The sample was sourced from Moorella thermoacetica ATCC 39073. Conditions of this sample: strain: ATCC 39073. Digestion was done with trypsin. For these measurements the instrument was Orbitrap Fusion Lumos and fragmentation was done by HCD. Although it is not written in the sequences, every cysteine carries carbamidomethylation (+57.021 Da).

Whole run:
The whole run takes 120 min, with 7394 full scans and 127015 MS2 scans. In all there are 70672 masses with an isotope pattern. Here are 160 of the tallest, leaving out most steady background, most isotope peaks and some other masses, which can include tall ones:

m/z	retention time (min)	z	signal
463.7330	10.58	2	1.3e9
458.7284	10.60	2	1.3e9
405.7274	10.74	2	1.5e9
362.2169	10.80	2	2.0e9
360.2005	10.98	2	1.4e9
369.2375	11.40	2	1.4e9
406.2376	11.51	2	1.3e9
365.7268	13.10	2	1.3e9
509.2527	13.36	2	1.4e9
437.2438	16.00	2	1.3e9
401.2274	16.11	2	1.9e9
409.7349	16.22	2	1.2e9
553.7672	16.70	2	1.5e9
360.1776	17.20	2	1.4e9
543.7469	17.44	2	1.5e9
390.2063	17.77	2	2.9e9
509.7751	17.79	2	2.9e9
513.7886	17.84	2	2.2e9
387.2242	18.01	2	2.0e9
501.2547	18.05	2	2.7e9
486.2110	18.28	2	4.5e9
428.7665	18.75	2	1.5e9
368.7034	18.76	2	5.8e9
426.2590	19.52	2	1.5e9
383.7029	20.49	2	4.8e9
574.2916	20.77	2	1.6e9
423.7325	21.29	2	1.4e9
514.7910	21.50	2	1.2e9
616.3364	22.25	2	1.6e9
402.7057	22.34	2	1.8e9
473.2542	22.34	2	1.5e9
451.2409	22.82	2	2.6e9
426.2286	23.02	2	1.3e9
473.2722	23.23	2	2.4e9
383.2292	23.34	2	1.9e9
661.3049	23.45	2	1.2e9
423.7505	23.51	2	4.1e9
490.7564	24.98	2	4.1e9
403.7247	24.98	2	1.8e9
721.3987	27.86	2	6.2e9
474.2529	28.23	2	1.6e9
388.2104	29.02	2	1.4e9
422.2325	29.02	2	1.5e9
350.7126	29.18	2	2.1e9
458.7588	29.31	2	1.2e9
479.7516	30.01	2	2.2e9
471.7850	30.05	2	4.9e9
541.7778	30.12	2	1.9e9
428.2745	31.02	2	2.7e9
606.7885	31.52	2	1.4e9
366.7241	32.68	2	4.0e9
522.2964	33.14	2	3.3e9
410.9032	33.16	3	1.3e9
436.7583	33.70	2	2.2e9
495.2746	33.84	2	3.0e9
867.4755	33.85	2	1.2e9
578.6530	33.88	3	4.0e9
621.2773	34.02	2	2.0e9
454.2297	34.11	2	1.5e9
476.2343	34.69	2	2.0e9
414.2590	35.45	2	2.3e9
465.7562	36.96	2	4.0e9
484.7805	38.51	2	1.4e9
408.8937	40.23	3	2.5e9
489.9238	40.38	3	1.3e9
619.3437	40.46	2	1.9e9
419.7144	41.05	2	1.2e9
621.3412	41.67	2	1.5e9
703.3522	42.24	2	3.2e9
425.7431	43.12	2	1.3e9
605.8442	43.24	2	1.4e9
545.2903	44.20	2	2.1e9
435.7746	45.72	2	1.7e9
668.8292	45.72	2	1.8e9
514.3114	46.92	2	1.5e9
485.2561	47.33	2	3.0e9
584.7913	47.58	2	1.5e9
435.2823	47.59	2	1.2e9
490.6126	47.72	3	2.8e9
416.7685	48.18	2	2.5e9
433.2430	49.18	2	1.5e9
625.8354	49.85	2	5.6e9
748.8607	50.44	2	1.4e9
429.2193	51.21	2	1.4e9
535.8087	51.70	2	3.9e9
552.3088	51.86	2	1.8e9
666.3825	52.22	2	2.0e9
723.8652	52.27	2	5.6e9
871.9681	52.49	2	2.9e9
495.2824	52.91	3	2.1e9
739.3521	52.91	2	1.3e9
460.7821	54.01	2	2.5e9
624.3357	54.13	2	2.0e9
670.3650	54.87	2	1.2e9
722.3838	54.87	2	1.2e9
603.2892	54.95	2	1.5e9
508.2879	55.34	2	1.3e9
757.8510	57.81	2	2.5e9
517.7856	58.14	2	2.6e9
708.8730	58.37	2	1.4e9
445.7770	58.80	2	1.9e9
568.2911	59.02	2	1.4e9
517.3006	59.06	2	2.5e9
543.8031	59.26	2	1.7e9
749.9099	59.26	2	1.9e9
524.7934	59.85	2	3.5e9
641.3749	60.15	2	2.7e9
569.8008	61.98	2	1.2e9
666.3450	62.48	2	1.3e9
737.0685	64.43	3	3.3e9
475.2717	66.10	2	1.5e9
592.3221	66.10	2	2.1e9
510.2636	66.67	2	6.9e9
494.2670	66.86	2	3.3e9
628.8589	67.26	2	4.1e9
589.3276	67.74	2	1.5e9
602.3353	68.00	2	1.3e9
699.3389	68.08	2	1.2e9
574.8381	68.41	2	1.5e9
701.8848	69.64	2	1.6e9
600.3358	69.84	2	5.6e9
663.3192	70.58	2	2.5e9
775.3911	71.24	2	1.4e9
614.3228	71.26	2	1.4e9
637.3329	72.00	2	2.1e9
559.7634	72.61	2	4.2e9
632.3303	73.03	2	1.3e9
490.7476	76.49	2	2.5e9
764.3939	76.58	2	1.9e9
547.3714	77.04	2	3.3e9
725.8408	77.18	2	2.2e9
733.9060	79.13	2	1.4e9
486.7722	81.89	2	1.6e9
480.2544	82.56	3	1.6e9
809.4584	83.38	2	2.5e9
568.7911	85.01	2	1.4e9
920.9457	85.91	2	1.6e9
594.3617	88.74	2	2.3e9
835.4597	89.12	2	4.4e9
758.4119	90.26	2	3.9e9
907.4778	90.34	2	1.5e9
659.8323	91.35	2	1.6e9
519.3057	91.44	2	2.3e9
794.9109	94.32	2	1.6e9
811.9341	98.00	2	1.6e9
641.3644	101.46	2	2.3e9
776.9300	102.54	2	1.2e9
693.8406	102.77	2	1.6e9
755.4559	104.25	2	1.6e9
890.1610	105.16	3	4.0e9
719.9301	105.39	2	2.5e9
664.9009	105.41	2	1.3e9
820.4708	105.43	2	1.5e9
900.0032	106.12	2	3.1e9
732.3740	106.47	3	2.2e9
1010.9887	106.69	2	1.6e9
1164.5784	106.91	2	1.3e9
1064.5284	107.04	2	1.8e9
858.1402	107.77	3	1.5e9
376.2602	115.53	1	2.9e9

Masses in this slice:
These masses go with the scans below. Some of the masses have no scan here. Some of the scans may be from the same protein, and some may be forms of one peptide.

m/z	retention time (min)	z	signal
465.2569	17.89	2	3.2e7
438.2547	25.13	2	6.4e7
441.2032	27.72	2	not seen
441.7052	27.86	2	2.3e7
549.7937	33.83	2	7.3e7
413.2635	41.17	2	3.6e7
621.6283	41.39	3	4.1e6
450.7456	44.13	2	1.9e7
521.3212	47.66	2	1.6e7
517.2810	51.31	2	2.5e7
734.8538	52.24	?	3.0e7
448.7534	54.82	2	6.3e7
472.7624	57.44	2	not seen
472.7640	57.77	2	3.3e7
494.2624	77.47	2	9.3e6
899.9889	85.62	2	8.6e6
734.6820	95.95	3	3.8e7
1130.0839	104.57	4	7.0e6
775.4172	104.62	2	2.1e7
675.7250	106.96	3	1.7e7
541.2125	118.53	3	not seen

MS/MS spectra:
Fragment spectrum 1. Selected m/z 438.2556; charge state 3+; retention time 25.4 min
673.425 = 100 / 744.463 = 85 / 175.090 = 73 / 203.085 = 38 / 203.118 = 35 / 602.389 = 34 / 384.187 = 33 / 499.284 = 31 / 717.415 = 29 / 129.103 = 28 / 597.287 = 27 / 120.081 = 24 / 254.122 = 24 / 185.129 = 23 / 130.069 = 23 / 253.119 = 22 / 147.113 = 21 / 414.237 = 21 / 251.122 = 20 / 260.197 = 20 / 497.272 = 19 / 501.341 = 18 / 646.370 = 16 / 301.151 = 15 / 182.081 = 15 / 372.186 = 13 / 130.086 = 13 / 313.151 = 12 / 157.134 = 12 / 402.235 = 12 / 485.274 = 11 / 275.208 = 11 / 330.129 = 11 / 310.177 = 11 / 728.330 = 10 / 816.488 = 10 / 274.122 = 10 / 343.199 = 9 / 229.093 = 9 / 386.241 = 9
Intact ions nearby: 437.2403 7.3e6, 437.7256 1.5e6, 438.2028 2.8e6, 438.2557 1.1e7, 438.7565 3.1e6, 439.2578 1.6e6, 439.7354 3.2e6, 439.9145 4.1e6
Interpretation: PSQALVAEEIKK
Confidence: secure
Source protein: Putative signal-transduction protein with CBS domains (Moth_0605, Q2RKV4)
Peak labels: 129.103 y1-H2O, 130.086 y1-NH3, 147.113 y1, 275.208 y2, 313.151 b3, 384.187 b4, 497.272 b5, 717.415 y6, 816.488 y7

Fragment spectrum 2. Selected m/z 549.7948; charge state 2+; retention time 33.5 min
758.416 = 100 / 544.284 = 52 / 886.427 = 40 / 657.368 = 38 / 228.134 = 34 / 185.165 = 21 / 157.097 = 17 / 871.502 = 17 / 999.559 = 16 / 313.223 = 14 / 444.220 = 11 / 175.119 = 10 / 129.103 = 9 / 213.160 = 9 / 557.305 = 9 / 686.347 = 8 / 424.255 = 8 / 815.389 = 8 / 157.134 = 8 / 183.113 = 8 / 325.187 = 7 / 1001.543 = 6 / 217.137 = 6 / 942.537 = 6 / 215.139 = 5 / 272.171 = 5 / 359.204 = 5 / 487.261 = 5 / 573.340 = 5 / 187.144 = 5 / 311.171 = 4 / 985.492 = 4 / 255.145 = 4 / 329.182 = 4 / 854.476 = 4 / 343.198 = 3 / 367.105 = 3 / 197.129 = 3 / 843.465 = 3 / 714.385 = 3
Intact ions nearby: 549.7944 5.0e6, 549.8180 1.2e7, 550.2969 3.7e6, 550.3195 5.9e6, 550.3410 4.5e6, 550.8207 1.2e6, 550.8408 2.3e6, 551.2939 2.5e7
Interpretation: LVAEEIGPDR
Confidence: probable
Source protein: Agmatinase (Moth_1815, Q2RHH4)
Peak labels: 175.119 y1, 185.165 a2, 213.160 b2, 444.220 y4, 557.305 y5, 686.347 y6, 815.389 y7, 886.427 y8, 985.492 y9
Looks chimeric with: VGAITIGQSPR (2+, m/z 549.82): 157.097 b2, 228.134 b3, 272.171 y2, 359.204 y3, 487.261 y4, 544.284 y5, 657.368 y6, 758.416 y7, 871.502 y8, 942.537 y9, 999.559 y10

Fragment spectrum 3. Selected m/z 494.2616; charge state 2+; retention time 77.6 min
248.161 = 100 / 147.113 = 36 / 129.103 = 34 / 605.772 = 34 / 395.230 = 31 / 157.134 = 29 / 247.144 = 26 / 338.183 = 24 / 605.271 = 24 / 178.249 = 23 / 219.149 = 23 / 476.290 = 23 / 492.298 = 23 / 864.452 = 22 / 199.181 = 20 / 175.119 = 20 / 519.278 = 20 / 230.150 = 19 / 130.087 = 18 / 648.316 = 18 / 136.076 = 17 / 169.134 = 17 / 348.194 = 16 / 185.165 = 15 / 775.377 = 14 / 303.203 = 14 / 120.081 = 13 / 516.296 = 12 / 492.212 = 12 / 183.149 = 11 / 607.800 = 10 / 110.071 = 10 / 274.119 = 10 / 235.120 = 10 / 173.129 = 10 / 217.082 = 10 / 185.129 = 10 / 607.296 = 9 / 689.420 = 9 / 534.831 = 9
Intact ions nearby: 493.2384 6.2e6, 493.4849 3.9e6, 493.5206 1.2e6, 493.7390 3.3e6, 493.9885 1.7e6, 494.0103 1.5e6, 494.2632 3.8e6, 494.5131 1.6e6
Interpretation: none found

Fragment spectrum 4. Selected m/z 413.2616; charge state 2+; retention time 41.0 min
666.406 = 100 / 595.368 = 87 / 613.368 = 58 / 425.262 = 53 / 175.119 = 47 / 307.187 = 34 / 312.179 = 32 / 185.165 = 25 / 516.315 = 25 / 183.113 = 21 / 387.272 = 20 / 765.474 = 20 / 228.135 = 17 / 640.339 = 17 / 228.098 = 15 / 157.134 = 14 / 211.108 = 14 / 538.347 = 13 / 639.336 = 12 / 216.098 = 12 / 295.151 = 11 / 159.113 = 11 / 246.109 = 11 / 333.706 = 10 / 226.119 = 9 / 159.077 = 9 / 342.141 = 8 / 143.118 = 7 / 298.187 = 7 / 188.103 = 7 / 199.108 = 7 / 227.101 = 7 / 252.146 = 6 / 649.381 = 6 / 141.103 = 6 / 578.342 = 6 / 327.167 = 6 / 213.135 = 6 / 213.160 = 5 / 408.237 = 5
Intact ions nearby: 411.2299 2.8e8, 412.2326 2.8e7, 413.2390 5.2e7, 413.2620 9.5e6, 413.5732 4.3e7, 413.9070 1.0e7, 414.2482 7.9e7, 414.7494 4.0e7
Interpretation: LVPELVR
Confidence: favoured
Source protein: Agmatinase (Moth_1815, Q2RHH4), if the peptide is right
Peak labels: 175.119 y1, 185.165 a2, 213.160 b2, 307.187 y5++, 387.272 y3, 516.315 y4, 613.368 y5
Looks chimeric with: LNTGSVAGIIHR (3+, m/z 413.24): 228.135 b2, 312.179 y2, 425.262 y3, 538.347 y4, 595.368 y5, 666.406 y6, 765.474 y7

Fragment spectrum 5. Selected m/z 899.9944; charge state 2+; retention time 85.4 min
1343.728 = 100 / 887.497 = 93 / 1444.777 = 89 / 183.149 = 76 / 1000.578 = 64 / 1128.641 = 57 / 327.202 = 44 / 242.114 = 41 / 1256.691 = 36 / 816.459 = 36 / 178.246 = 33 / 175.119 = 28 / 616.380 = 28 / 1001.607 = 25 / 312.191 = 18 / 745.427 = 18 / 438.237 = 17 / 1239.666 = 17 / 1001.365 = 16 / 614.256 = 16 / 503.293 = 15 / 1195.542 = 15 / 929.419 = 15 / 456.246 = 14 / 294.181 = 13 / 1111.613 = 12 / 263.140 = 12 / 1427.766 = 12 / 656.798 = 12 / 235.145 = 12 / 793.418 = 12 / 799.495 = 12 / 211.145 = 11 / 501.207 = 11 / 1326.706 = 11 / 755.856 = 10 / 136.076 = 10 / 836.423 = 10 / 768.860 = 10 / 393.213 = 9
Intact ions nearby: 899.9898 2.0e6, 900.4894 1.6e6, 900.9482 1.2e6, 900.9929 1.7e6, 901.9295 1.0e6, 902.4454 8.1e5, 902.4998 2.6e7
Interpretation: SGPITSQQIAAELNLTR
Confidence: probable
Source protein: Putative signal-transduction protein with CBS domains (Moth_0605, Q2RKV4)
Peak labels: 175.119 y1, 183.149 internal PI-CO, 211.145 internal PI, 242.114 b3, 294.181 internal PIT-H2O, 312.191 internal PIT, 438.237 b5-H2O, 456.246 b5, 503.293 y4, 616.380 y5, 745.427 y6, 816.459 y7, 887.497 y8, 1000.578 y9, 1111.613 y10-NH3, 1128.641 y10, 1239.666 y11-NH3, 1256.691 y11, 1326.706 y12-NH3, 1343.728 y12, 1427.766 y13-NH3, 1444.777 y13

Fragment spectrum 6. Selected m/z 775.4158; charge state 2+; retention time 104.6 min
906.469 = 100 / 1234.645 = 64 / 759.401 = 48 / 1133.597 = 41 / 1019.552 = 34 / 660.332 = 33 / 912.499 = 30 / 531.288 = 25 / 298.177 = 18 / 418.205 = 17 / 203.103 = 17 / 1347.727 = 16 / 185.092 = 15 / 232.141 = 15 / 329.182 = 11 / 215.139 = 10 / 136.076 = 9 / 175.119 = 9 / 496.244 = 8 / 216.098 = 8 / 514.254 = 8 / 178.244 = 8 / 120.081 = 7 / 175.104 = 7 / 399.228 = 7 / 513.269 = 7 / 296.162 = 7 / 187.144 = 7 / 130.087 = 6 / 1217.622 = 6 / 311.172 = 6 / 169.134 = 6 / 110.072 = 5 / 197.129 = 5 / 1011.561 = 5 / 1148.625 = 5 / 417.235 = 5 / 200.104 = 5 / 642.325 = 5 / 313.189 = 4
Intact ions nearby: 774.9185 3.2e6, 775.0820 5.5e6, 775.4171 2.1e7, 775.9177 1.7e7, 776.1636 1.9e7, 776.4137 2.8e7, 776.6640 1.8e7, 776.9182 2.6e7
Interpretation: TTITNLFVELGEGR
Confidence: secure
Source protein: Putative signal-transduction protein with CBS domains (Moth_0605, Q2RKV4)
Peak labels: 120.081 imm F, 175.119 y1, 185.092 b2-H2O, 187.144 internal TI-CO, 197.129 internal TI-H2O, 203.103 b2, 215.139 internal TI, 216.098 internal TN, 232.141 y2, 298.177 b3-H2O, 311.172 internal ITN-H2O, 329.182 internal ITN, 399.228 b4-H2O, 417.235 b4, 418.205 y4, 513.269 b5-H2O, 514.254 b5-NH3, 531.288 y5, 642.325 y6-H2O, 660.332 y6, 759.401 y7, 906.469 y8, 1133.597 y10, 1217.622 y11-NH3, 1234.645 y11, 1347.727 y12

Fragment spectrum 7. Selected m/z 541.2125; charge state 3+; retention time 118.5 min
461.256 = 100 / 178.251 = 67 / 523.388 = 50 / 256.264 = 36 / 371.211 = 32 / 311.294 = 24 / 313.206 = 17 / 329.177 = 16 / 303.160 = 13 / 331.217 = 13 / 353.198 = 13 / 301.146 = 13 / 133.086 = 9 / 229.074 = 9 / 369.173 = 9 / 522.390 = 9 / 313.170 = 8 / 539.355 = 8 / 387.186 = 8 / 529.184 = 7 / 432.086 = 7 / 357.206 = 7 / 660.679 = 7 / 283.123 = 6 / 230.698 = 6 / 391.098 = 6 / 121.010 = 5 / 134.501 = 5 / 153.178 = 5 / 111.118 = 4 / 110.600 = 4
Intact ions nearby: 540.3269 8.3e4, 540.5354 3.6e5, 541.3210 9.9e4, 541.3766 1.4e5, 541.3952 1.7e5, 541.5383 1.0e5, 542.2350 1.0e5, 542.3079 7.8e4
Interpretation: no confident match

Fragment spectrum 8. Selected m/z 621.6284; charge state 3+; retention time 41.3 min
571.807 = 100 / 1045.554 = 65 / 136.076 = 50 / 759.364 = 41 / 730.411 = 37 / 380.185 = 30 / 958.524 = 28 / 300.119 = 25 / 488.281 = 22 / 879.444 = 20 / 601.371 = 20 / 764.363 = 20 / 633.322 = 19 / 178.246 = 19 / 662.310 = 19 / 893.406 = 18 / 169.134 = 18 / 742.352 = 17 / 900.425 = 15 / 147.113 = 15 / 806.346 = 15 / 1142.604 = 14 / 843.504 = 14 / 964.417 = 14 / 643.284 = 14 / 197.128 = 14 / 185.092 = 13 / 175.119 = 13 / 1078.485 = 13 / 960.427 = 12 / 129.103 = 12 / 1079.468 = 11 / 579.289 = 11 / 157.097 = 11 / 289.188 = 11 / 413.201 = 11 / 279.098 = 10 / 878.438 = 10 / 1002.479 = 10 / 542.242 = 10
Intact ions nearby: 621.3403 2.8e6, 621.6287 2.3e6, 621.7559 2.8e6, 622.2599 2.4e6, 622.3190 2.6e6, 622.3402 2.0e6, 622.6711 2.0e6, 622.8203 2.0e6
Interpretation: unassigned
Seems to contain ions of: VPSDIEIAQAAK (2+, m/z 621.34): 147.113 y1, 197.128 b2, 289.188 y3, 488.281 y5, 601.371 y6, 730.411 y7, 958.524 y9, 1045.554 y10, 1142.604 y11

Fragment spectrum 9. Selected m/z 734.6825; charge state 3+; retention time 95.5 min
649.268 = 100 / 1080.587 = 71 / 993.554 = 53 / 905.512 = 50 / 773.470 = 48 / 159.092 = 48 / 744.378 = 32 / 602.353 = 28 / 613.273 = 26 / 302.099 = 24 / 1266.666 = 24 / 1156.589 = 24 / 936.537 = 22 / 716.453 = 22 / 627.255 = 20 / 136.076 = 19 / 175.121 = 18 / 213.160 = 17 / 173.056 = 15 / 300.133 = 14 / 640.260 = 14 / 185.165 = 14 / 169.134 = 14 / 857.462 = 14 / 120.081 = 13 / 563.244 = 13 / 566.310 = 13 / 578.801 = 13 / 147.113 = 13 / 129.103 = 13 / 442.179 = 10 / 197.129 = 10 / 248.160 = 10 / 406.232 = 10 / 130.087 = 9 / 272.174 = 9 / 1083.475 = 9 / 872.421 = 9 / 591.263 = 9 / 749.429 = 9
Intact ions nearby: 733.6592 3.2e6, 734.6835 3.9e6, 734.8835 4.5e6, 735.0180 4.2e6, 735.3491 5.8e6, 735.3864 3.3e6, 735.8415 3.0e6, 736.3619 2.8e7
Interpretation: none found

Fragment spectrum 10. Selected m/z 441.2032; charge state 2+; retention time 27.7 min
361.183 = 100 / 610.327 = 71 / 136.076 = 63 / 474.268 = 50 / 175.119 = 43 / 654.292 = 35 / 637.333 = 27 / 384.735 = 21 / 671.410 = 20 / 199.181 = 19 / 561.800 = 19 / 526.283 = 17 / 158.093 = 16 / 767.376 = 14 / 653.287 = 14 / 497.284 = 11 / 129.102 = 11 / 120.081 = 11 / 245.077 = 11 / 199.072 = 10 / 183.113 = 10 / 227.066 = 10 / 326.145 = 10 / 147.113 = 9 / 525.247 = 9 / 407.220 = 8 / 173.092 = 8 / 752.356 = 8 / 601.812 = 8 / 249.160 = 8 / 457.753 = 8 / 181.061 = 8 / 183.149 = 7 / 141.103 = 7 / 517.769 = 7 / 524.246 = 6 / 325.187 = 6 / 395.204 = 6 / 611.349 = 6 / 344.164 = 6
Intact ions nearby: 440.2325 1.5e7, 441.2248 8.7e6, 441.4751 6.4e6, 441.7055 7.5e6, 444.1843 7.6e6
Interpretation: EDYLGER
Confidence: secure
Source protein: Agmatinase (Moth_1815, Q2RHH4)
Peak labels: 136.076 imm Y, 158.093 y1-NH3, 175.119 y1, 227.066 b2-H2O, 245.077 b2, 361.183 y3, 474.268 y4, 637.333 y5, 752.356 y6

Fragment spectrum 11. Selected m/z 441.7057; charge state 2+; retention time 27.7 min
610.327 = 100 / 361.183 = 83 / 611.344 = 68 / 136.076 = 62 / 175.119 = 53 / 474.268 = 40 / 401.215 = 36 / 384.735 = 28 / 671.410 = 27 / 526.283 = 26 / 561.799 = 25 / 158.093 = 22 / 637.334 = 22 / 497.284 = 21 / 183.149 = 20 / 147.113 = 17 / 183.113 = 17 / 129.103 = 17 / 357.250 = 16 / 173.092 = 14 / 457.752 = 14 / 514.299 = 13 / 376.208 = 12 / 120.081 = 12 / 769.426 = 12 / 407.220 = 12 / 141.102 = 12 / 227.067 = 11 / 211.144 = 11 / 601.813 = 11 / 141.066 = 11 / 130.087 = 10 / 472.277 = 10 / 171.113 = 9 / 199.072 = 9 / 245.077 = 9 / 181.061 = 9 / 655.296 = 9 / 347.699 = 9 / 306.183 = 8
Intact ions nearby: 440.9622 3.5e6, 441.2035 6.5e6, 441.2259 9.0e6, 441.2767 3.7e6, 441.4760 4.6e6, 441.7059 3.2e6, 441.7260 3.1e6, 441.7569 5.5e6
Interpretation: EDYLGER at M+1
Confidence: probable
Source protein: Agmatinase (Moth_1815, Q2RHH4)
Peak labels: 136.076 imm Y, 158.093 y1-NH3, 175.119 y1, 227.067 b2-H2O, 245.077 b2, 361.183 y3, 474.268 y4, 637.334 y5

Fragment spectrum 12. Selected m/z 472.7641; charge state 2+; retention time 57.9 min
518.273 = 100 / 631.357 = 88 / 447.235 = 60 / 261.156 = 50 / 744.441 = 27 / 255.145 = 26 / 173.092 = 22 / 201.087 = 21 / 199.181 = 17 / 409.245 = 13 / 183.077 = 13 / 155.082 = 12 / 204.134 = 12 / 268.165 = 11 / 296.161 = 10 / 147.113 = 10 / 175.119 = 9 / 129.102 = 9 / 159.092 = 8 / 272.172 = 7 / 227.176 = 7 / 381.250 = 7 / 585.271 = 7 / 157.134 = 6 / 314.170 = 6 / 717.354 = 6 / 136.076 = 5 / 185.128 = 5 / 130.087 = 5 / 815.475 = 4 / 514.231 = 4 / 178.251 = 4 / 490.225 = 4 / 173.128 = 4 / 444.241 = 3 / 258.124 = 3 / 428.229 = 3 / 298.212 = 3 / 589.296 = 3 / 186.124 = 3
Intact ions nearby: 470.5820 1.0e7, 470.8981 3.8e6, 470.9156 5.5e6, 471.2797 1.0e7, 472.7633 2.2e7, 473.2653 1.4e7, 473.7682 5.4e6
Interpretation: EAILAWGGK
Confidence: favoured
Could also be: EALLAWGGK - outside chance
Leucine and isoleucine cannot be told apart here.
Source protein: Agmatinase (Moth_1815, Q2RHH4)
Peak labels, assuming the first: 129.102 y1-H2O, 130.087 y1-NH3, 147.113 y1, 157.134 internal AI-CO, 159.092 imm W, 173.092 a2, 183.077 b2-H2O, 185.128 internal AI, 186.124 y2-H2O, 199.181 internal IL-CO, 201.087 b2, 204.134 y2, 227.176 internal IL, 258.124 internal AW, 261.156 y3, 296.161 b3-H2O, 298.212 internal AIL, 314.170 b3, 409.245 b4-H2O, 428.229 internal LAWG, 447.235 y4, 518.273 y5, 631.357 y6, 744.441 y7, 815.475 y8

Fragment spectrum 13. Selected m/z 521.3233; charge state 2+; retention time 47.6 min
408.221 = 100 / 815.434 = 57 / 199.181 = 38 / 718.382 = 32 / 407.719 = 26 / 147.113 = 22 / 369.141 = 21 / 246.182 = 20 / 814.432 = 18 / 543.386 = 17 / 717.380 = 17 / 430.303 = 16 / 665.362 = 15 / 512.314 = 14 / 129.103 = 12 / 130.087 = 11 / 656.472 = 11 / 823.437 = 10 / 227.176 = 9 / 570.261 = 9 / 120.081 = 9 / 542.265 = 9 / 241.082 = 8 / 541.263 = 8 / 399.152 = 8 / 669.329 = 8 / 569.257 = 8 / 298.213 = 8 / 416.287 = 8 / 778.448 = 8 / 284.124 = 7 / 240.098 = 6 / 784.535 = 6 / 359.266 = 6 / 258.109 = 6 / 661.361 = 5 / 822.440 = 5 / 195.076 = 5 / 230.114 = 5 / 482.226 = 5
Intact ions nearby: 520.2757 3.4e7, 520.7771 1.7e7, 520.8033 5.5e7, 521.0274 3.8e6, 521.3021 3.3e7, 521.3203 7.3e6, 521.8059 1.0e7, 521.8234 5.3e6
Interpretation: QEQIIAIVK
Confidence: probable
Source protein: Putative signal-transduction protein with CBS domains (Moth_0605, Q2RKV4)
Peak labels: 129.103 y1-H2O, 130.087 y1-NH3, 147.113 y1, 230.114 a2, 240.098 b2-H2O, 241.082 b2-NH3, 246.182 y2, 258.109 b2, 298.213 internal IIA, 359.266 y3, 369.141 b3-NH3, 430.303 y4, 482.226 b4-NH3, 512.314 p-H2O++, 543.386 y5, 656.472 y6, 665.362 b6-H2O, 778.448 b7-H2O, 784.535 y7

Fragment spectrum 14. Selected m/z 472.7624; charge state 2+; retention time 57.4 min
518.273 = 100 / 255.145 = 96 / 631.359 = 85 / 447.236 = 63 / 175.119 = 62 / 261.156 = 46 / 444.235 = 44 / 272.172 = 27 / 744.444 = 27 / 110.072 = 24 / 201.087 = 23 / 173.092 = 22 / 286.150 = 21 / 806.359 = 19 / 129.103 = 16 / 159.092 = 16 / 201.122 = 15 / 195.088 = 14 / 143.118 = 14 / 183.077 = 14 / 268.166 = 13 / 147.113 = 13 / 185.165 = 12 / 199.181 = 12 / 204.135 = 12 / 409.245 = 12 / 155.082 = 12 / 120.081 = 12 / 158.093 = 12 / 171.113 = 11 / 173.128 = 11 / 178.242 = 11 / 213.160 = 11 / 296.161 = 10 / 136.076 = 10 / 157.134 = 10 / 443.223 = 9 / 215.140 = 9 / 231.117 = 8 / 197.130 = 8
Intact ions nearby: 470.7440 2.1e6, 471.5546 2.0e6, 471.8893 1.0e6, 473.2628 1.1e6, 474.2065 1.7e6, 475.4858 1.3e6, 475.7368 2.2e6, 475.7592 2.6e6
Interpretation: EAILAWGGK
Confidence: favoured
Could also be: EALLAWGGK - outside chance
Leucine and isoleucine cannot be told apart here.
Source protein: Agmatinase (Moth_1815, Q2RHH4)
Peak labels, assuming the first: 129.103 y1-H2O, 147.113 y1, 159.092 imm W, 173.092 a2, 183.077 b2-H2O, 201.087 b2, 204.135 y2, 261.156 y3, 296.161 b3-H2O, 409.245 b4-H2O, 447.236 y4, 518.273 y5, 631.359 y6, 744.444 y7

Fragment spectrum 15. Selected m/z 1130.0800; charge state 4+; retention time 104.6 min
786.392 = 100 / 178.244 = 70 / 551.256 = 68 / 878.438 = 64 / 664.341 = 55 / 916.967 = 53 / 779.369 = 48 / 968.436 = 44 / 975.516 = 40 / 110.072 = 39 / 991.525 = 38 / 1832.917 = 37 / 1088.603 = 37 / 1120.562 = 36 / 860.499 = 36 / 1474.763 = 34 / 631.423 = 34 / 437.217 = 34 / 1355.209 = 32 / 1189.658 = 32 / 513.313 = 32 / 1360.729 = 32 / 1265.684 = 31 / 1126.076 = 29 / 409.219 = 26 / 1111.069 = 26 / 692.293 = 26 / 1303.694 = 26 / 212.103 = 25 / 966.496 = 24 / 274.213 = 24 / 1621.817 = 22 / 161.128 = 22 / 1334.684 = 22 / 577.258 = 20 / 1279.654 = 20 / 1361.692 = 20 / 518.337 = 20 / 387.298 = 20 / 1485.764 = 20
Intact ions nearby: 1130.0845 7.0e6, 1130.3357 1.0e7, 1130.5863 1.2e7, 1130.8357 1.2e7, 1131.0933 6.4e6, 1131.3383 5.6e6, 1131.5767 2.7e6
Interpretation: LGEHNIDVLEGNEQFINAAK[+42.0106]IITHPNFNGNTLDNDIMLIK
Confidence: outside chance
Could also be: LGEHNIDVLEGNEQFINAAKIITHPNFNGNTLDNDIMLIK[+42.0106] - outside chance
Too few site-determining ions to place the modification firmly.
Source protein: Trypsin (P00761, Sus scrofa), a common contaminant, if the peptide is right
Peak labels, assuming the first: 110.072 imm H, 409.219 a4, 437.217 b4, 551.256 b5, 664.341 b6, 779.369 b7, 878.438 b8, 991.525 b9, 1120.562 b10, 1355.209 y24++

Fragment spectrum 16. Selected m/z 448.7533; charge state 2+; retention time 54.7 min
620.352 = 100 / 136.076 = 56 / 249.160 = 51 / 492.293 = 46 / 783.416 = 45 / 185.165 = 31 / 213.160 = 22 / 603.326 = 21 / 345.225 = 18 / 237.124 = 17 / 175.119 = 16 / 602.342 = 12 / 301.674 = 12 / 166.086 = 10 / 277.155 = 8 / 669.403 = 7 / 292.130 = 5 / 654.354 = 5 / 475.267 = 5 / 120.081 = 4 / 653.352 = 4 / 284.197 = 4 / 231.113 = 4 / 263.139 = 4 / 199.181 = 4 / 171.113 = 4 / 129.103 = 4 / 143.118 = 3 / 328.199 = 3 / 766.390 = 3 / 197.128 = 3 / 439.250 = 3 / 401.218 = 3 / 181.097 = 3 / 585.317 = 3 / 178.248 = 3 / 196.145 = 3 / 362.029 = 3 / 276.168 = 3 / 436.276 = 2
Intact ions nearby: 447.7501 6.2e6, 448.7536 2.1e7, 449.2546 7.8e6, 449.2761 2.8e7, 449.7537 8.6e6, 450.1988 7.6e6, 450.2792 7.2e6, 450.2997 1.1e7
Interpretation: LYQFGIR
Confidence: secure
Source protein: Agmatinase (Moth_1815, Q2RHH4)
Peak labels: 120.081 imm F, 136.076 imm Y, 143.118 internal GI-CO, 171.113 internal GI, 175.119 y1, 249.160 a2, 277.155 b2, 292.130 internal YQ, 328.199 y3-NH3, 345.225 y3, 475.267 y4-NH3, 492.293 y4, 603.326 y5-NH3, 620.352 y5, 766.390 y6-NH3, 783.416 y6

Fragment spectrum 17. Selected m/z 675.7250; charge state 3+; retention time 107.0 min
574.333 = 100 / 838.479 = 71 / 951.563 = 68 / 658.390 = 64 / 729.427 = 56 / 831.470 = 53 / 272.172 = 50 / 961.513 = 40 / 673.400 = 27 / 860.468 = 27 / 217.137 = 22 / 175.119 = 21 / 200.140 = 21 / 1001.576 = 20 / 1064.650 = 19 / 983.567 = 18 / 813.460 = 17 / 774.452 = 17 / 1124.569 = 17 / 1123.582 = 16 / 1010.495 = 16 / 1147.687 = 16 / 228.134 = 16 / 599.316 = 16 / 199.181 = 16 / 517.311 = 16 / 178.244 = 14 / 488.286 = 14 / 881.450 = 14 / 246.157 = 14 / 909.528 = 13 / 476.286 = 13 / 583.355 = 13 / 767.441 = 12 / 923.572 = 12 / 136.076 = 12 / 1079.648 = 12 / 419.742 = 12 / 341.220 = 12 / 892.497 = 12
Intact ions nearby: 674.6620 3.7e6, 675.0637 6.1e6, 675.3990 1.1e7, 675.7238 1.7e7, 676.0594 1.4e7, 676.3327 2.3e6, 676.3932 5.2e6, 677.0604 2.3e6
Interpretation: ATLRPDLAILTMAGILEAR
Confidence: secure
Source protein: Putative signal-transduction protein with CBS domains (Moth_0605, Q2RKV4)
Peak labels: 175.119 y1, 246.157 y2, 419.742 b8++, 476.286 b9++, 488.286 y4, 583.355 b11++, 658.390 y6, 729.427 y7, 767.441 b7, 838.479 b8, 860.468 y8, 923.572 a9, 951.563 b9, 961.513 y9, 1064.650 b10, 1147.687 b11-H2O

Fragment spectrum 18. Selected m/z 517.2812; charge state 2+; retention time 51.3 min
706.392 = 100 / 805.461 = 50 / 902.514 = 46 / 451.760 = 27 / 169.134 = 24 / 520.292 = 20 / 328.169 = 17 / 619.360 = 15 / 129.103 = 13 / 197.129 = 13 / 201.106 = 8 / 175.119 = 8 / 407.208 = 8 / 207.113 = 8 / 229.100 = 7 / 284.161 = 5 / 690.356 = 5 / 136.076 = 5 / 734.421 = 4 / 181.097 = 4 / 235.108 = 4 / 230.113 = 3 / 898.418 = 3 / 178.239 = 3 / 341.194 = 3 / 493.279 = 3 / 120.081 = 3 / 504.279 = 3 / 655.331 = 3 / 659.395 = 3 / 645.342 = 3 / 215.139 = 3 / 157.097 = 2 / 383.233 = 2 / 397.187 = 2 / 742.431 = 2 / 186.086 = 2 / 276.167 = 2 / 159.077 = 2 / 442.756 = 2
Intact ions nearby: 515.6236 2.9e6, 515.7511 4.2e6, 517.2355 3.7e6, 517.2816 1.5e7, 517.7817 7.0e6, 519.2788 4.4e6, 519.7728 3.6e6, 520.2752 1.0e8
Interpretation: MPVSVIMTR
Confidence: secure
Source protein: Putative signal-transduction protein with CBS domains (Moth_0605, Q2RKV4)
Peak labels: 169.134 internal PV-CO, 175.119 y1, 197.129 internal PV, 201.106 a2, 229.100 b2, 276.167 y2, 284.161 internal PVS, 328.169 b3, 397.187 b4-H2O, 407.208 y3, 442.756 y8-H2O++, 451.760 y8++, 520.292 y4, 619.360 y5, 706.392 y6, 805.461 y7, 902.514 y8

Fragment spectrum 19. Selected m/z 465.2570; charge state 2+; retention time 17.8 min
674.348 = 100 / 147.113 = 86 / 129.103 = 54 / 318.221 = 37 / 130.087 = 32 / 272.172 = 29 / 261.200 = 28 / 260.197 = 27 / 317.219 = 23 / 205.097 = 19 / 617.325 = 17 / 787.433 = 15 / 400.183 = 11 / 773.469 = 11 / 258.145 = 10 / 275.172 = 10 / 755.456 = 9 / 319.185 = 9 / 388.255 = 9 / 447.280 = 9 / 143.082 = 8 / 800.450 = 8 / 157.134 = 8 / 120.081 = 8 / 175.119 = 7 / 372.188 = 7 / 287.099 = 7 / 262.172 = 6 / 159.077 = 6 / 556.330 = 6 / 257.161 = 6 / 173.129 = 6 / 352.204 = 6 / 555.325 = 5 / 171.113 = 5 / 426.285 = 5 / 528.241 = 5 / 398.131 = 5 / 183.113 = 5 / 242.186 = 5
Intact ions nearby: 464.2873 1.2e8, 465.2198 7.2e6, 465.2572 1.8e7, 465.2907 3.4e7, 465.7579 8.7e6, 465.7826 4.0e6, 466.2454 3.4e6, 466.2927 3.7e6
Interpretation: AAIGGGDLQK
Confidence: secure
Source protein: Putative signal-transduction protein with CBS domains (Moth_0605, Q2RKV4)
Peak labels: 129.103 y1-H2O, 130.087 y1-NH3, 143.082 b2, 147.113 y1, 171.113 internal IG, 257.161 y2-H2O, 258.145 y2-NH3, 275.172 y2, 287.099 internal GGGD, 388.255 y3, 617.325 y6, 674.348 y7, 787.433 y8

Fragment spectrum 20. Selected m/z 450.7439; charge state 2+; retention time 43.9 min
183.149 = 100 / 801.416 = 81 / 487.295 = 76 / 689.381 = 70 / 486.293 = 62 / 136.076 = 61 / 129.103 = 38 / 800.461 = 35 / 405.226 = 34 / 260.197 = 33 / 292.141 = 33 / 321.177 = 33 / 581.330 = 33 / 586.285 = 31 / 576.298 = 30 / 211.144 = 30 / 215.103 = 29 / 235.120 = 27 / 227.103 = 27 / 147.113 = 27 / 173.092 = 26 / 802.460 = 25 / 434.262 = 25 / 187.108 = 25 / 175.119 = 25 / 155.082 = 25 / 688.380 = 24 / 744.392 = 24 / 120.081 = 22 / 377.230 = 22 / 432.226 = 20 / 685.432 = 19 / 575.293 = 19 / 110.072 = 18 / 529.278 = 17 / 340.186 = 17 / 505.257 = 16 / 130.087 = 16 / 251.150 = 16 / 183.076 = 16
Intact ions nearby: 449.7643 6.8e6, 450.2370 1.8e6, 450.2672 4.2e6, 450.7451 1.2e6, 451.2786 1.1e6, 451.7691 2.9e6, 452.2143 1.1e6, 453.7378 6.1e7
Interpretation: VGYFLSSK
Confidence: secure
Source protein: Putative signal-transduction protein with CBS domains (Moth_0605, Q2RKV4)
Peak labels: 120.081 imm F, 129.103 a2, 130.087 y1-NH3, 136.076 imm Y, 147.113 y1, 321.177 y3, 434.262 y4, 581.330 y5, 744.392 y6, 801.416 y7

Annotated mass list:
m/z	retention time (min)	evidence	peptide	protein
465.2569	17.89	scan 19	AAIGGGDLQK	Putative signal-transduction protein with CBS domains (Q2RKV4)
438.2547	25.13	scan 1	PSQALVAEEIKK	Putative signal-transduction protein with CBS domains (Q2RKV4)
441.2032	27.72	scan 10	EDYLGER	Agmatinase (Q2RHH4)
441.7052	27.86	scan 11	EDYLGER at M+1	Agmatinase (Q2RHH4)
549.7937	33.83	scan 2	LVAEEIGPDR	Agmatinase (Q2RHH4)
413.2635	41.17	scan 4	LVPELVR (uncertain)	Agmatinase (Q2RHH4), if the peptide is right
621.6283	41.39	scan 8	unassigned	-
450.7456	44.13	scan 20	VGYFLSSK	Putative signal-transduction protein with CBS domains (Q2RKV4)
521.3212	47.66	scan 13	QEQIIAIVK	Putative signal-transduction protein with CBS domains (Q2RKV4)
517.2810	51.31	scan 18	MPVSVIMTR	Putative signal-transduction protein with CBS domains (Q2RKV4)
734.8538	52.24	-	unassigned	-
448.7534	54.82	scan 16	LYQFGIR	Agmatinase (Q2RHH4)
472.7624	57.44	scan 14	EAILAWGGK (I or L uncertain)	Agmatinase (Q2RHH4)
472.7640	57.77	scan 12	EAILAWGGK (I or L uncertain)	Agmatinase (Q2RHH4)
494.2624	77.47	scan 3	unassigned	-
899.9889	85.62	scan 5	SGPITSQQIAAELNLTR	Putative signal-transduction protein with CBS domains (Q2RKV4)
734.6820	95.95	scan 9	unassigned	-
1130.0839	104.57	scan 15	LGEHNIDVLEGNEQFINAAK[+42.0106]IITHPNFNGNTLDNDIMLIK (only a guess)	Trypsin (P00761) of Sus scrofa, a contaminant, if the peptide is right
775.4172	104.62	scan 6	TTITNLFVELGEGR	Putative signal-transduction protein with CBS domains (Q2RKV4)
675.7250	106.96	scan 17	ATLRPDLAILTMAGILEAR	Putative signal-transduction protein with CBS domains (Q2RKV4)
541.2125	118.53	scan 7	unassigned	-

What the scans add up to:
- Scans 1, 5, 6, 13, 17, 18, 19 and 20: 8 peptides of Putative signal-transduction protein with CBS domains (Moth_0605, Q2RKV4). These scans cover residues 7-15, 17-52, 55-74, 129-147 and 197-210 of its 211 residues.
- Scans 2, 10, 11, 12, 14 and 16: 4 peptides of Agmatinase (Moth_1815, Q2RHH4). These scans cover residues 146-152, 161-177 and 284-292 of its 296 residues. Scan 4 may belong here too.